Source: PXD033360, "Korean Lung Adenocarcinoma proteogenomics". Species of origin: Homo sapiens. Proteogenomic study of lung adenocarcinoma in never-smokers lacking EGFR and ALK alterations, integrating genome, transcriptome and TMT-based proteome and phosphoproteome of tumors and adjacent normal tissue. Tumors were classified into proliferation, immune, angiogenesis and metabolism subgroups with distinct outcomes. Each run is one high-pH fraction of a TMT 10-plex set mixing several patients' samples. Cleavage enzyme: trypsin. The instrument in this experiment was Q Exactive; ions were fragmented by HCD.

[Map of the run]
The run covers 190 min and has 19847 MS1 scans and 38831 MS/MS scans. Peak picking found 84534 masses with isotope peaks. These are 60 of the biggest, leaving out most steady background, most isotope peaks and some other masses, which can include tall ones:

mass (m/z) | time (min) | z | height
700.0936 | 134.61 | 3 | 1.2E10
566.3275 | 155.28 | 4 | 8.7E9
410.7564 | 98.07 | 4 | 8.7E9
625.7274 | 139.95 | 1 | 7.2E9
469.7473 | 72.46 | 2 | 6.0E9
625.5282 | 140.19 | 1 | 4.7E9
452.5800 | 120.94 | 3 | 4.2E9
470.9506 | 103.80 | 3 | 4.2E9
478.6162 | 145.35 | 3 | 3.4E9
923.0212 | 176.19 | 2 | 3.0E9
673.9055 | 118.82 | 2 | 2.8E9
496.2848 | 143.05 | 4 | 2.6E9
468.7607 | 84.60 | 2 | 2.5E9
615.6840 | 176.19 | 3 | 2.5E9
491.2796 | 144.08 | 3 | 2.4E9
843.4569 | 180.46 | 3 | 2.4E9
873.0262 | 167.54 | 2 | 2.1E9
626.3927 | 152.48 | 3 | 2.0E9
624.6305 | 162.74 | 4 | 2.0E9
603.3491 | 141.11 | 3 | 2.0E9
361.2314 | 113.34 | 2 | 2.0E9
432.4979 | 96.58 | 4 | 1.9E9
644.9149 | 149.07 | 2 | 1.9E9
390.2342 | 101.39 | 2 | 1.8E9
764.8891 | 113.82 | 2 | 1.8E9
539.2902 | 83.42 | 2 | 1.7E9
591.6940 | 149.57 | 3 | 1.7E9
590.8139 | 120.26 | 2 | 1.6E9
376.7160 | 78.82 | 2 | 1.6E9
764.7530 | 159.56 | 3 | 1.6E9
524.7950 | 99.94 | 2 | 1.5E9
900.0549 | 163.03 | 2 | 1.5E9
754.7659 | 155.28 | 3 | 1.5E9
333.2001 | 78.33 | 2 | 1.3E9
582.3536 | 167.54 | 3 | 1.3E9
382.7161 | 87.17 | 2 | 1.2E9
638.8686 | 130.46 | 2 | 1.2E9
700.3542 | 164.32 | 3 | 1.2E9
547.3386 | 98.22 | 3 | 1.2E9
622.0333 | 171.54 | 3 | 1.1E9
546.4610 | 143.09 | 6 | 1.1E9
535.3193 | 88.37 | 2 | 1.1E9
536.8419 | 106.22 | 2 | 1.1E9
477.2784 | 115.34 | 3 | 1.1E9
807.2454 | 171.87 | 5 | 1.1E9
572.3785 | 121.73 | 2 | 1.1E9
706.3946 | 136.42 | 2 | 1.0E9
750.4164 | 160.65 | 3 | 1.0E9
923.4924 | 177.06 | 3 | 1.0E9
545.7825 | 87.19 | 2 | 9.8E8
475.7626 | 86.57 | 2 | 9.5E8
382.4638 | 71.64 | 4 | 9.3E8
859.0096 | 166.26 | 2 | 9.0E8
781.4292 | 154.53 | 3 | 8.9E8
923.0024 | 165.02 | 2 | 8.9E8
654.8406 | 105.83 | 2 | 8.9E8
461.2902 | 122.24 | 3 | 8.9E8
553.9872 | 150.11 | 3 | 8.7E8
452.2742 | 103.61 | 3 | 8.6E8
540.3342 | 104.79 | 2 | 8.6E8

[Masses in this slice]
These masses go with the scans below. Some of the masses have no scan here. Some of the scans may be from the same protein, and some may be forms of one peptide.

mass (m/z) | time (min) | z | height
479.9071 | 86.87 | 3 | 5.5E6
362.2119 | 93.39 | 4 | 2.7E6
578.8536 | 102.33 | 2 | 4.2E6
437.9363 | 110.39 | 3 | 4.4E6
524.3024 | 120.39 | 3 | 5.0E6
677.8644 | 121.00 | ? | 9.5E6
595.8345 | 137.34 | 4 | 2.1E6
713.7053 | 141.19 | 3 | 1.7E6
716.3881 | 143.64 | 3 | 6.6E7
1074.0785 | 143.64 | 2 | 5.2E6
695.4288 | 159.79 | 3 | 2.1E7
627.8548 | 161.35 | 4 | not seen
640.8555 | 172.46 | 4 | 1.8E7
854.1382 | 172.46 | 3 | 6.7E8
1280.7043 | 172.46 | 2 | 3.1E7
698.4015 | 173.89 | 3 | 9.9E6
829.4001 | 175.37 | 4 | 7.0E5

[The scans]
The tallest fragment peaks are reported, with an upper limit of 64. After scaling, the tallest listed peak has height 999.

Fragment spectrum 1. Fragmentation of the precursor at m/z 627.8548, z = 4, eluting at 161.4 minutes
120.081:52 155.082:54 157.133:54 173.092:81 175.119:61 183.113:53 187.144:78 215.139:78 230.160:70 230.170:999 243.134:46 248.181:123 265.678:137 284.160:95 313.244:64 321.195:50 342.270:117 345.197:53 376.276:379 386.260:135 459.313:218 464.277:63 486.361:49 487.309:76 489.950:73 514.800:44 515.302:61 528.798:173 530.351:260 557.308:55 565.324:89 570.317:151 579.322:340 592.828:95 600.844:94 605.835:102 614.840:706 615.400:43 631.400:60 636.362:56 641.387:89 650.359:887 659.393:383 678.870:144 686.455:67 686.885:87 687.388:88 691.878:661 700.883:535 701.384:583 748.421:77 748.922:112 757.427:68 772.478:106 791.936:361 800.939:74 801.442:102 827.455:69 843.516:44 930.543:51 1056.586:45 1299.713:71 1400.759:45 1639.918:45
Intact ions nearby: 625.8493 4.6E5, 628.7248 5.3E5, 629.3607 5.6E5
Interpreted peaks:
376.276 y1
345.197 b1
464.277 b6++
1056.586 b7
528.798 b7++
579.322 b8++
614.840 b9++
1299.713 b10
650.359 b10++
1400.759 b11
700.883 b11++
757.427 b12++
800.939 b13++
459.313 y2-CH4SO
530.351 y3-CH4SO
659.393 y4-CH4SO
772.478 y5-CH4SO
843.516 y6-CH4SO
930.543 y7-CH4SO
570.317 b8-H2O++
605.835 b9-H2O++
691.878 b11-H2O++
748.421 b12-H2O++
791.936 b13-H2O++
827.455 b14-H2O++
155.082 int TA-H2O
173.092 int TA
187.144 int TI-CO
215.139 int TI
243.134 int IE
230.170 intact tag
701.384 b11++ iso1
748.922 b12-H2O++ iso1
801.442 b13++ iso1
Sequences that fit:
  [TMT6plex]-DRLLAEETAATISAIEAM[Oxidation]K[TMT6plex] via the M+1 peak, probability 90%
Source protein: Myosin phosphatase Rho-interacting protein (MPRIP, Q6WCQ1)

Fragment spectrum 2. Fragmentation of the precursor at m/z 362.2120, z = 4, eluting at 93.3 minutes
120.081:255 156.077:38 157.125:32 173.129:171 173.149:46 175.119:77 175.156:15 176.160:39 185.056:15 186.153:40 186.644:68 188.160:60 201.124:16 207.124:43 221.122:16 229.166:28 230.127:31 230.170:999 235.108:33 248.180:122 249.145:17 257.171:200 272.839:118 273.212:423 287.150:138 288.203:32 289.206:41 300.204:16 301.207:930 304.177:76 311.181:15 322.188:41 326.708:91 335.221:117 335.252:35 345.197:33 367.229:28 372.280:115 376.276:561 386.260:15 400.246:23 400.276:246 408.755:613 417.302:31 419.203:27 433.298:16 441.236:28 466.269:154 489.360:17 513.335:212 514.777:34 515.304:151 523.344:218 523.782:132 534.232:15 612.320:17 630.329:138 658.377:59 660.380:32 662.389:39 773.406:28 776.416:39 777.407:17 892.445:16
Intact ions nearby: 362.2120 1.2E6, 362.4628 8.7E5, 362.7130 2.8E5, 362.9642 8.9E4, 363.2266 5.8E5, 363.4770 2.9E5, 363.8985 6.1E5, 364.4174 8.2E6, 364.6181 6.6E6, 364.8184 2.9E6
Interpreted peaks:
376.276 y1
513.335 y2
257.171 y2++
335.221 y3++
408.755 y4++
272.839 y4+++
466.269 y5++
311.181 y5+++
523.782 y6++
301.207 b1
400.276 b2
515.304 b3
630.329 b4
326.708 y3-NH3++
400.246 y4-NH3++
514.777 y6-H2O++
612.320 b4-H2O
273.212 a1
372.280 a2
304.177 int FR
419.203 int DFR
441.236 int FRH
534.232 int DDFR
120.081 imm F
230.170 intact tag
Sequences that fit:
  [TMT6plex]-AVDDFRHK[TMT6plex], probability 99%
Source protein: V-type proton ATPase subunit C 1 (ATP6V1C1, P21283)

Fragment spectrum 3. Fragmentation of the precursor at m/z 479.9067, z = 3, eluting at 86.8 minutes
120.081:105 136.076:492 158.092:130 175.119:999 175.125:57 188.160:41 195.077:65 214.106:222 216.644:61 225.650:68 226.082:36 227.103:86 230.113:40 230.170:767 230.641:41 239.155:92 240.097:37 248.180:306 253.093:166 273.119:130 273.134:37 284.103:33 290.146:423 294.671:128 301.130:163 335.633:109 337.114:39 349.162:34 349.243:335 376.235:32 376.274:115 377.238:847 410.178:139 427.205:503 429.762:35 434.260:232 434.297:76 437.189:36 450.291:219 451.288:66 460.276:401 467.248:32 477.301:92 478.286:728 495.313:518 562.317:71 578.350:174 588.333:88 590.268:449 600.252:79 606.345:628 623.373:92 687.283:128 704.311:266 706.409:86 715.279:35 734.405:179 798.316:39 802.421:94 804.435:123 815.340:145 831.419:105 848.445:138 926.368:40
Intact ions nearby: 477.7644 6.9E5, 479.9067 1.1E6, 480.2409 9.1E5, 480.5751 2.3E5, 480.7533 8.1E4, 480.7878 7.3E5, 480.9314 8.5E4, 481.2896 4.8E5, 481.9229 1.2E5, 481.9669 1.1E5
Interpreted peaks:
175.119 y1
290.146 y2
427.205 y3
214.106 y3++
590.268 y4
704.311 y5
377.238 b1
478.286 b2
606.345 b3
734.405 b4
848.445 b5
158.092 y1-NH3
273.119 y2-NH3
410.178 y3-NH3
687.283 y5-NH3
815.340 y6-NH3
460.276 b2-H2O
588.333 b3-H2O
831.419 b5-NH3
349.243 a1
450.291 a2
578.350 a3
706.409 a4
230.113 int TQ
253.093 int HD
273.134 int YH-CO
301.130 int YH
120.081 imm F
136.076 imm Y
230.170 intact tag
Sequences that fit:
  [TMT6plex]-FTQQNYHDR, probability 99%
Source protein: GTP-binding protein 4 (GTPBP4, Q9BZE4)

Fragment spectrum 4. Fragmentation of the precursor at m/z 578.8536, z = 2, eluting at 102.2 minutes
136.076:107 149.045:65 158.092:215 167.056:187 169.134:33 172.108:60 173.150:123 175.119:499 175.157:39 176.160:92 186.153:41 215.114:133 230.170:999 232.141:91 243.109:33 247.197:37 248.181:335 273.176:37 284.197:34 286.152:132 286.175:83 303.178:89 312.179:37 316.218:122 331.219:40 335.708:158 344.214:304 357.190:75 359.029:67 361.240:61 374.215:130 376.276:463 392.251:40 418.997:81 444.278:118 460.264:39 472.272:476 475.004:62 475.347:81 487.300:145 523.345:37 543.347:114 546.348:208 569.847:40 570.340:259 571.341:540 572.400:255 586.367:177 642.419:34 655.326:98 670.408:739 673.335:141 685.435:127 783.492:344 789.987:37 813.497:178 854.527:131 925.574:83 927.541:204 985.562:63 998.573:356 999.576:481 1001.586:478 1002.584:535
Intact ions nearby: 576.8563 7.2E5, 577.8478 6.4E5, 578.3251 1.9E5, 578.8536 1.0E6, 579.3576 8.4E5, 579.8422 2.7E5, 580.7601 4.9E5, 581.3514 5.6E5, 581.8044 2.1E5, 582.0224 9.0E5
Interpreted peaks:
175.119 y1
232.141 y2
303.178 y3
374.215 y4
487.300 y5
586.367 y6
685.435 y7
813.497 y8
344.214 b1
472.272 b2
571.341 b3
670.408 b4
783.492 b5
854.527 b6
925.574 b7
158.092 y1-NH3
215.114 y2-NH3
286.152 y3-NH3
357.190 y4-NH3
316.218 a1
444.278 a2
543.347 a3
569.847 prec-H2O++
570.340 prec-NH3++
284.197 int VIA
230.170 intact tag
Sequences that fit:
  [TMT6plex]-NQVVIAAGR, probability 99%
Source protein: Phosphatidylinositol-glycan-specific phospholipase D (GPLD1, P80108)

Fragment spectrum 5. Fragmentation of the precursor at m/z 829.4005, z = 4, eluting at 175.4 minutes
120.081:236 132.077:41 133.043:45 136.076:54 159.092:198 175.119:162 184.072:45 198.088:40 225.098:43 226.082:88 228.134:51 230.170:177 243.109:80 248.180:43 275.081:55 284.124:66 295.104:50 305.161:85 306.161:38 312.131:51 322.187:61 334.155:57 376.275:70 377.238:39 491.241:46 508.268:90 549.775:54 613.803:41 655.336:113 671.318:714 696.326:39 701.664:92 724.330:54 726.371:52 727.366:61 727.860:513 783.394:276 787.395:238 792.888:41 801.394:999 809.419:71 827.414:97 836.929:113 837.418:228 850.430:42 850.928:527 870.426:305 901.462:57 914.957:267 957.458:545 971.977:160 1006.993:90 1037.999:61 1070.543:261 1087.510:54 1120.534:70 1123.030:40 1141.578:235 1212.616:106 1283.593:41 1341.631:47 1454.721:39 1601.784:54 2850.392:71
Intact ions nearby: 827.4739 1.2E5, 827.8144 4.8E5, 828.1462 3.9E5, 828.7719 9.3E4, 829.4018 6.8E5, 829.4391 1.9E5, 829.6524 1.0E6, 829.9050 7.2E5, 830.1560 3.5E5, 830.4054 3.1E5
Interpreted peaks:
175.119 y1
322.187 y2
508.268 y3
655.336 y4
726.371 y5
783.394 y6
870.426 y7
957.458 y8
1070.543 y9
1141.578 y10
1212.616 y11
377.238 b1
827.414 b5
549.775 b7++
613.803 b8++
1341.631 b9
671.318 b9++
1454.721 b10
727.860 b10++
1601.784 b11
801.394 b11++
850.928 b12++
914.957 b13++
971.977 b14++
1087.510 b16++
1123.030 b17++
305.161 y2-NH3
491.241 y3-NH3
792.888 b11-NH3++
228.134 int VQ
243.109 int QN
275.081 int NC[Carbamidomethyl]
306.161 int FW-CO
334.155 int FW
120.081 imm F
133.043 imm C(cam)
159.092 imm W
230.170 intact tag
Sequences that fit:
  [TMT6plex]-FSTFDRDQDLFVQNC[Carbamidomethyl]AALSSGAFWFR, probability 99%
Source protein: Microfibril-associated glycoprotein 4 (MFAP4, P55083)

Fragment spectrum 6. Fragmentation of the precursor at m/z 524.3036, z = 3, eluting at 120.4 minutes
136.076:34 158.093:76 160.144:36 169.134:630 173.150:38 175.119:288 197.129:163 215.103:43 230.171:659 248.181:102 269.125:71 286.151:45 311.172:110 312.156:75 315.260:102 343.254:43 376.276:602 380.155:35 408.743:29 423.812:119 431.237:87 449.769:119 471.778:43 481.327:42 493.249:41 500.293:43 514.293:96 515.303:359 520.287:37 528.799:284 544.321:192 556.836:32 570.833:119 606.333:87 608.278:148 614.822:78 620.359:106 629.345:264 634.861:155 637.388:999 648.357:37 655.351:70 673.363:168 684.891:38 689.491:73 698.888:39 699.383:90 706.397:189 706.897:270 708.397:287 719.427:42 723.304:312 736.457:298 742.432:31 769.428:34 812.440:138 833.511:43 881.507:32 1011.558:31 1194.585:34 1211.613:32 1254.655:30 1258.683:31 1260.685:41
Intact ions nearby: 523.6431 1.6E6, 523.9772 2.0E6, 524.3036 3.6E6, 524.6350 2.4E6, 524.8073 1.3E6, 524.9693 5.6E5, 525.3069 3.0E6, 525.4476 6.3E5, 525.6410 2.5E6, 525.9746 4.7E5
Interpreted peaks:
175.119 y1
431.237 y3
544.321 y4
673.363 y5
471.778 y7++
528.799 y8++
614.822 y10++
343.254 b1
515.303 b3
629.345 b4
742.432 b5
449.769 b6++
514.293 b7++
570.833 b8++
634.861 b9++
698.888 b10++
158.093 y1-NH3
286.151 y2-NH3
655.351 y5-H2O
812.440 y6-NH3
520.287 y8-NH3++
1211.613 y10-NH3
881.507 b6-NH3
315.260 a1
230.171 intact tag
Sequences that fit:
  [TMT6plex]-IGDNLRELQQR, probability 90%
Source protein: Apolipoprotein A-IV (APOA4, P06727)

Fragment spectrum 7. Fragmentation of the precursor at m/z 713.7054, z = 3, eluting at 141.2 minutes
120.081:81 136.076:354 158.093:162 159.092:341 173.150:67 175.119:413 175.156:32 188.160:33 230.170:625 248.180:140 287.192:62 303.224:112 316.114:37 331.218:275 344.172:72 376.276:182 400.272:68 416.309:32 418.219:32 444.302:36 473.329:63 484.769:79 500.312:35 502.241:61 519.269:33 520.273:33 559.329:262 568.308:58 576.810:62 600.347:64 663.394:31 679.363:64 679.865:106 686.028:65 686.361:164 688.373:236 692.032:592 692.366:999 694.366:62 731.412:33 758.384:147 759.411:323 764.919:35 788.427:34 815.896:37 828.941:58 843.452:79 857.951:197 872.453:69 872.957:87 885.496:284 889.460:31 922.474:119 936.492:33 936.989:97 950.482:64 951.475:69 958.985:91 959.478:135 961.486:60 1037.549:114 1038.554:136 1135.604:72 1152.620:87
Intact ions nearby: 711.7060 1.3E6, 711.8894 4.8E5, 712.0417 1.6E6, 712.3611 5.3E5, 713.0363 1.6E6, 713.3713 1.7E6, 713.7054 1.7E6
Interpreted peaks:
175.119 y1
418.219 y3
519.269 y4
885.496 y8
331.218 b1
444.302 b2
559.329 b3
688.373 b4
759.411 b5
922.474 b6
158.093 y1-NH3
344.172 y2-NH3
502.241 y4-NH3
1152.620 y11-CH4SO
303.224 a1
416.309 a2
731.412 a5
692.032 prec-CH4SO+++
316.114 int DEA
136.076 imm Y
159.092 imm W
230.170 intact tag
520.273 y4 iso1
692.366 prec-CH4SO+++ iso1
Sequences that fit:
  [TMT6plex]-TIDEAYPSM[Oxidation]PVGITGWR via the M+1 peak, probability 85%
  [TMT6plex]-TIDEAYP[Oxidation]SMPVGITGWR via the M+1 peak, probability 5%
Source protein: Translation initiation factor IF-2, mitochondrial (MTIF2, P46199)

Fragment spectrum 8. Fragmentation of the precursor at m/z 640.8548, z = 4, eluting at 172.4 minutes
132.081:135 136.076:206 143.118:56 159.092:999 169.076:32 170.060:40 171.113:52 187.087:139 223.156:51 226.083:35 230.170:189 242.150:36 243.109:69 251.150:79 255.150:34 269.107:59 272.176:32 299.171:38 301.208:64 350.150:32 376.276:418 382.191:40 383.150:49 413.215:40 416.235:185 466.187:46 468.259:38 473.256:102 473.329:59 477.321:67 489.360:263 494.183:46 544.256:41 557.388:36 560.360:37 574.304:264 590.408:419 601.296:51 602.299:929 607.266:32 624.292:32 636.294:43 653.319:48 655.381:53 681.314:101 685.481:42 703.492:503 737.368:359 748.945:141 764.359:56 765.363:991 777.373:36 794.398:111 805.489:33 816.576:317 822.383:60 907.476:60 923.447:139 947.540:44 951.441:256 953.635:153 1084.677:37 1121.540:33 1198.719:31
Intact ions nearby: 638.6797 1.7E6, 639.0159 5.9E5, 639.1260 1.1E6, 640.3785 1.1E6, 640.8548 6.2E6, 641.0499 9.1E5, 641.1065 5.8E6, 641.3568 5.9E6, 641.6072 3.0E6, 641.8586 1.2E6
Interpreted peaks:
376.276 y1
489.360 y2
590.408 y3
703.492 y4
816.576 y5
953.635 y6
477.321 y6++
1084.677 y7
1198.719 y8
748.945 y11++
805.489 y12++
301.208 b1
416.235 b2
473.256 b3
602.299 b4
765.363 b5
951.441 b6
1121.540 b8
685.481 y4-H2O
655.381 y9-NH3++
574.304 a4
737.368 a5
923.447 a6
143.118 int LG-CO
171.113 int LG
223.156 int HL-CO
242.150 int LQ
243.109 int QN
251.150 int HL
269.107 int MH
299.171 int GLQ
350.150 int YW
382.191 int MHL
383.150 int NMH
413.215 int GLQN
136.076 imm Y
159.092 imm W
230.170 intact tag
Sequences that fit:
  [TMT6plex]-ADGEYWLGLQNMHLLTLK[TMT6plex], probability 99%
Source protein: Microfibril-associated glycoprotein 4 (MFAP4, P55083)

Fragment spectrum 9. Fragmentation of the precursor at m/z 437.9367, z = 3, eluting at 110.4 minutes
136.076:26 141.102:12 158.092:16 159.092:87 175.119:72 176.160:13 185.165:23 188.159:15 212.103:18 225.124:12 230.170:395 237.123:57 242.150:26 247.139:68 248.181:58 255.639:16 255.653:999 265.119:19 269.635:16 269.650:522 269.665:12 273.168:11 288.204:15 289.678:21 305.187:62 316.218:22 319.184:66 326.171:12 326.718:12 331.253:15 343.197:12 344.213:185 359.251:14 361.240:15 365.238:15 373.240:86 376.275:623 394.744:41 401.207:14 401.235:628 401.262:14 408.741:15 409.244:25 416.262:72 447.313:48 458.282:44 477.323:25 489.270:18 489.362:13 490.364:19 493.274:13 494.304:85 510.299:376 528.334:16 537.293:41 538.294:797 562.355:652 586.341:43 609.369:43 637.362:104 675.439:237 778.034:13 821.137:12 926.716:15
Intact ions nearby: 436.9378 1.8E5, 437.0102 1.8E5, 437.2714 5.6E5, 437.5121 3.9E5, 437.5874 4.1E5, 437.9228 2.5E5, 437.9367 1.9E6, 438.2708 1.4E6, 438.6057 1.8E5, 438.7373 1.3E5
Interpreted peaks:
376.275 y1
562.355 y2
675.439 y3
344.213 b1
401.235 b2
538.294 b3
269.650 b3++
637.362 b4
319.184 b4++
359.251 y1-NH3
273.168 y2-NH3++
316.218 a1
373.240 a2
510.299 a3
609.369 a4
159.092 imm W
230.170 intact tag
Sequences that fit:
  [TMT6plex]-NGHVIWK[TMT6plex], probability 99%
Source protein: Translation initiation factor IF-2, mitochondrial (MTIF2, P46199)

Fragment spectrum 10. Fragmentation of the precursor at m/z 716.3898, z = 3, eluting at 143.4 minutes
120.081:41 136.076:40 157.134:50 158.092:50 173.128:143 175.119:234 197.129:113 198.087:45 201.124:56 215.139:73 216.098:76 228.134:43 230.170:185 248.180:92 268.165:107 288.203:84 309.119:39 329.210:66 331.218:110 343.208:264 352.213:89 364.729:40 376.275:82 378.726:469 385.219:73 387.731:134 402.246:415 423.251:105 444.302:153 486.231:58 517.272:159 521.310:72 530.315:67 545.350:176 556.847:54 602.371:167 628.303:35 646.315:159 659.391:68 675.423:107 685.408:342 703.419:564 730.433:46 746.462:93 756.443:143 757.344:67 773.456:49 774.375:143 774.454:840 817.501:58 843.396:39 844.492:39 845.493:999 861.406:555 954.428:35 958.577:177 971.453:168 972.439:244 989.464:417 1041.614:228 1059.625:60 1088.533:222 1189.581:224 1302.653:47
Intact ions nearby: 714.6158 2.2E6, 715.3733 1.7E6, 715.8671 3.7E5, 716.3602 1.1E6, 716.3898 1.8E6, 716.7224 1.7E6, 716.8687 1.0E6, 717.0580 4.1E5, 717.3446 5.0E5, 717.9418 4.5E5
Interpreted peaks:
175.119 y1
288.203 y2
402.246 y3
517.272 y4
646.315 y5
774.375 y6
861.406 y7
989.464 y8
1088.533 y9
1189.581 y10
1302.653 y11
331.218 b1
444.302 b2
545.350 b3
602.371 b4
703.419 b5
774.454 b6
845.493 b7
958.577 b8
1059.625 b9
158.092 y1-NH3
385.219 y3-NH3
628.303 y5-H2O
757.344 y6-NH3
843.396 y7-H2O
971.453 y8-H2O
972.439 y8-NH3
486.231 y8-H2O++
685.408 b5-H2O
756.443 b6-H2O
1041.614 b9-H2O
675.423 a5
746.462 a6
817.501 a7
173.128 int TV-CO
197.129 int LT-H2O
198.087 int QS-H2O
201.124 int TV
215.139 int LT
216.098 int QS
228.134 int VQ
230.170 intact tag
Sequences that fit:
  [TMT6plex]-TLTGTAALTVQSQEDNLR, probability 99%
Source protein: Leukotriene A-4 hydrolase (LTA4H, P09960)

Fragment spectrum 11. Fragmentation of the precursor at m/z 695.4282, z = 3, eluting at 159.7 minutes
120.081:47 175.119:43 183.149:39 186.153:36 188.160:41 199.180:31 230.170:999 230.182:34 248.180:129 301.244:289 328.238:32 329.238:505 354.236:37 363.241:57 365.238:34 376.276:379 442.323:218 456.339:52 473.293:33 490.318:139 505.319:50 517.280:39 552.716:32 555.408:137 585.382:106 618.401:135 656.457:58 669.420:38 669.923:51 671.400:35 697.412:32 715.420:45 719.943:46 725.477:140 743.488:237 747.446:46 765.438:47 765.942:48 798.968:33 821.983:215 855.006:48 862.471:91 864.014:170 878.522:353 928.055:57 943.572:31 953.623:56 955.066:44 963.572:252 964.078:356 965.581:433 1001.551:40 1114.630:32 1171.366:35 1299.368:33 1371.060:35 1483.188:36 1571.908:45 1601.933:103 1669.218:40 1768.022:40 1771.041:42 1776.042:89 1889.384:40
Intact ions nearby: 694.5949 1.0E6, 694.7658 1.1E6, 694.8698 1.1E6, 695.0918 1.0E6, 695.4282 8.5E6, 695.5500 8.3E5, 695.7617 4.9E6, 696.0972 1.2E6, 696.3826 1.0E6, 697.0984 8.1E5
Interpreted peaks:
376.276 y1
505.319 y2
618.401 y3
747.446 y4
862.471 y5
671.400 y9++
765.438 y11++
821.983 y12++
878.522 y13++
329.238 b1
442.323 b2
555.408 b3
656.457 b4
743.488 b5
953.623 b7
669.420 b10++
855.006 b13++
1001.551 y6-NH3
1114.630 y7-NH3
725.477 b5-H2O
301.244 a1
230.170 intact tag
669.923 b10++ iso1
765.942 y11++ iso1
Sequences that fit:
  [TMT6plex]-VILTSPLIRDELEK[TMT6plex], probability 99%
Source protein: Spermatid perinuclear RNA-binding protein (STRBP, Q96SI9)

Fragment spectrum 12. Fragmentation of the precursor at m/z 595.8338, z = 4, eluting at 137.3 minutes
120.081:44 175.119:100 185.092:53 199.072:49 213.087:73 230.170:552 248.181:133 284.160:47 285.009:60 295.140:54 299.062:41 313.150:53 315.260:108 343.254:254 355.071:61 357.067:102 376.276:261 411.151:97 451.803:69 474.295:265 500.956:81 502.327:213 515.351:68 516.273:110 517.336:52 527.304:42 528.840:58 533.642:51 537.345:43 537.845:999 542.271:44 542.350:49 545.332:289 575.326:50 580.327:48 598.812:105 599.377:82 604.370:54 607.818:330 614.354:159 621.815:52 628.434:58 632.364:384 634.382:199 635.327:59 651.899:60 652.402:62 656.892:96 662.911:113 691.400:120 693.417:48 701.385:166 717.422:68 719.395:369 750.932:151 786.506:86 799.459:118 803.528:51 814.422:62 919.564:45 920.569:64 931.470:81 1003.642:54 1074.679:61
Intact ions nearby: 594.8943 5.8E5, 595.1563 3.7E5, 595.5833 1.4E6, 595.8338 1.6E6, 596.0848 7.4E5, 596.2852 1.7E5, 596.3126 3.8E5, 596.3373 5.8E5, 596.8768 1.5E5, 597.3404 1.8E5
Interpreted peaks:
376.276 y1
803.528 y5
451.803 y6++
1003.642 y7
502.327 y7++
1074.679 y8
537.845 y8++
651.899 y10++
343.254 b1
474.295 b2
545.332 b3
632.364 b4
719.395 b5
931.470 b7
515.351 y2-NH3
628.434 y3-NH3
786.506 y5-NH3
528.840 y8-H2O++
614.354 b4-H2O
701.385 b5-H2O
315.260 a1
517.336 a3
604.370 a4
691.400 a5
185.092 int SP
213.087 int PD
230.170 intact tag
652.402 y10++ iso1
Sequences that fit:
  [TMT6plex]-IMASSPDM[Oxidation]DLATVSALRK[TMT6plex], probability 90%
Source protein: Pyrroline-5-carboxylate reductase 1, mitochondrial (PYCR1, P32322)

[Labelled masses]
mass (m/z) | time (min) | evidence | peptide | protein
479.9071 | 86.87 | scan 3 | [TMT6plex]-FTQQNYHDR | GTPBP4
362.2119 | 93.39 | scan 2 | [TMT6plex]-AVDDFRHK[TMT6plex] | ATP6V1C1
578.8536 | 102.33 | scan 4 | [TMT6plex]-NQVVIAAGR | GPLD1
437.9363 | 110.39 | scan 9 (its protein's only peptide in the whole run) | [TMT6plex]-NGHVIWK[TMT6plex] | MTIF2 (rests on one peptide)
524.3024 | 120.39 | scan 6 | [TMT6plex]-IGDNLRELQQR | APOA4
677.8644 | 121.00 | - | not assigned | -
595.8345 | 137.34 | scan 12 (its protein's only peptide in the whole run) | [TMT6plex]-IMASSPDM[Oxidation]DLATVSALRK[TMT6plex] | PYCR1 (rests on one peptide)
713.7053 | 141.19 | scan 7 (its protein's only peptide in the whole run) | [TMT6plex]-TIDEAYPSM[Oxidation]PVGITGWR via the M+1 peak (site uncertain) | MTIF2 (rests on one peptide)
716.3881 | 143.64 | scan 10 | [TMT6plex]-TLTGTAALTVQSQEDNLR | LTA4H
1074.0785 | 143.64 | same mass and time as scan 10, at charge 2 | [TMT6plex]-TLTGTAALTVQSQEDNLR | LTA4H
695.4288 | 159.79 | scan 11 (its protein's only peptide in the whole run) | [TMT6plex]-VILTSPLIRDELEK[TMT6plex] | STRBP (rests on one peptide)
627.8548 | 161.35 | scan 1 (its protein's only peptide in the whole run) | [TMT6plex]-DRLLAEETAATISAIEAM[Oxidation]K[TMT6plex] via the M+1 peak | MPRIP (rests on one peptide)
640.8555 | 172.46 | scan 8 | [TMT6plex]-ADGEYWLGLQNMHLLTLK[TMT6plex] | MFAP4
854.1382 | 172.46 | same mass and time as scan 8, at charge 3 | [TMT6plex]-ADGEYWLGLQNMHLLTLK[TMT6plex] | MFAP4
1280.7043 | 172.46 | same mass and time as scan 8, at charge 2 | [TMT6plex]-ADGEYWLGLQNMHLLTLK[TMT6plex] | MFAP4
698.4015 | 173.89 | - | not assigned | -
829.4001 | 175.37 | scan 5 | [TMT6plex]-FSTFDRDQDLFVQNC[Carbamidomethyl]AALSSGAFWFR | MFAP4

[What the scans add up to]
- Scans 5 and 8: 2 peptides of Microfibril-associated glycoprotein 4 (MFAP4, P55083). These scans cover residues 106-123 and 185-210 of its 255 residues.
- Scans 7 and 9: 2 peptides of Translation initiation factor IF-2, mitochondrial (MTIF2, P46199). These scans cover residues 406-422 and 664-670 of its 727 residues.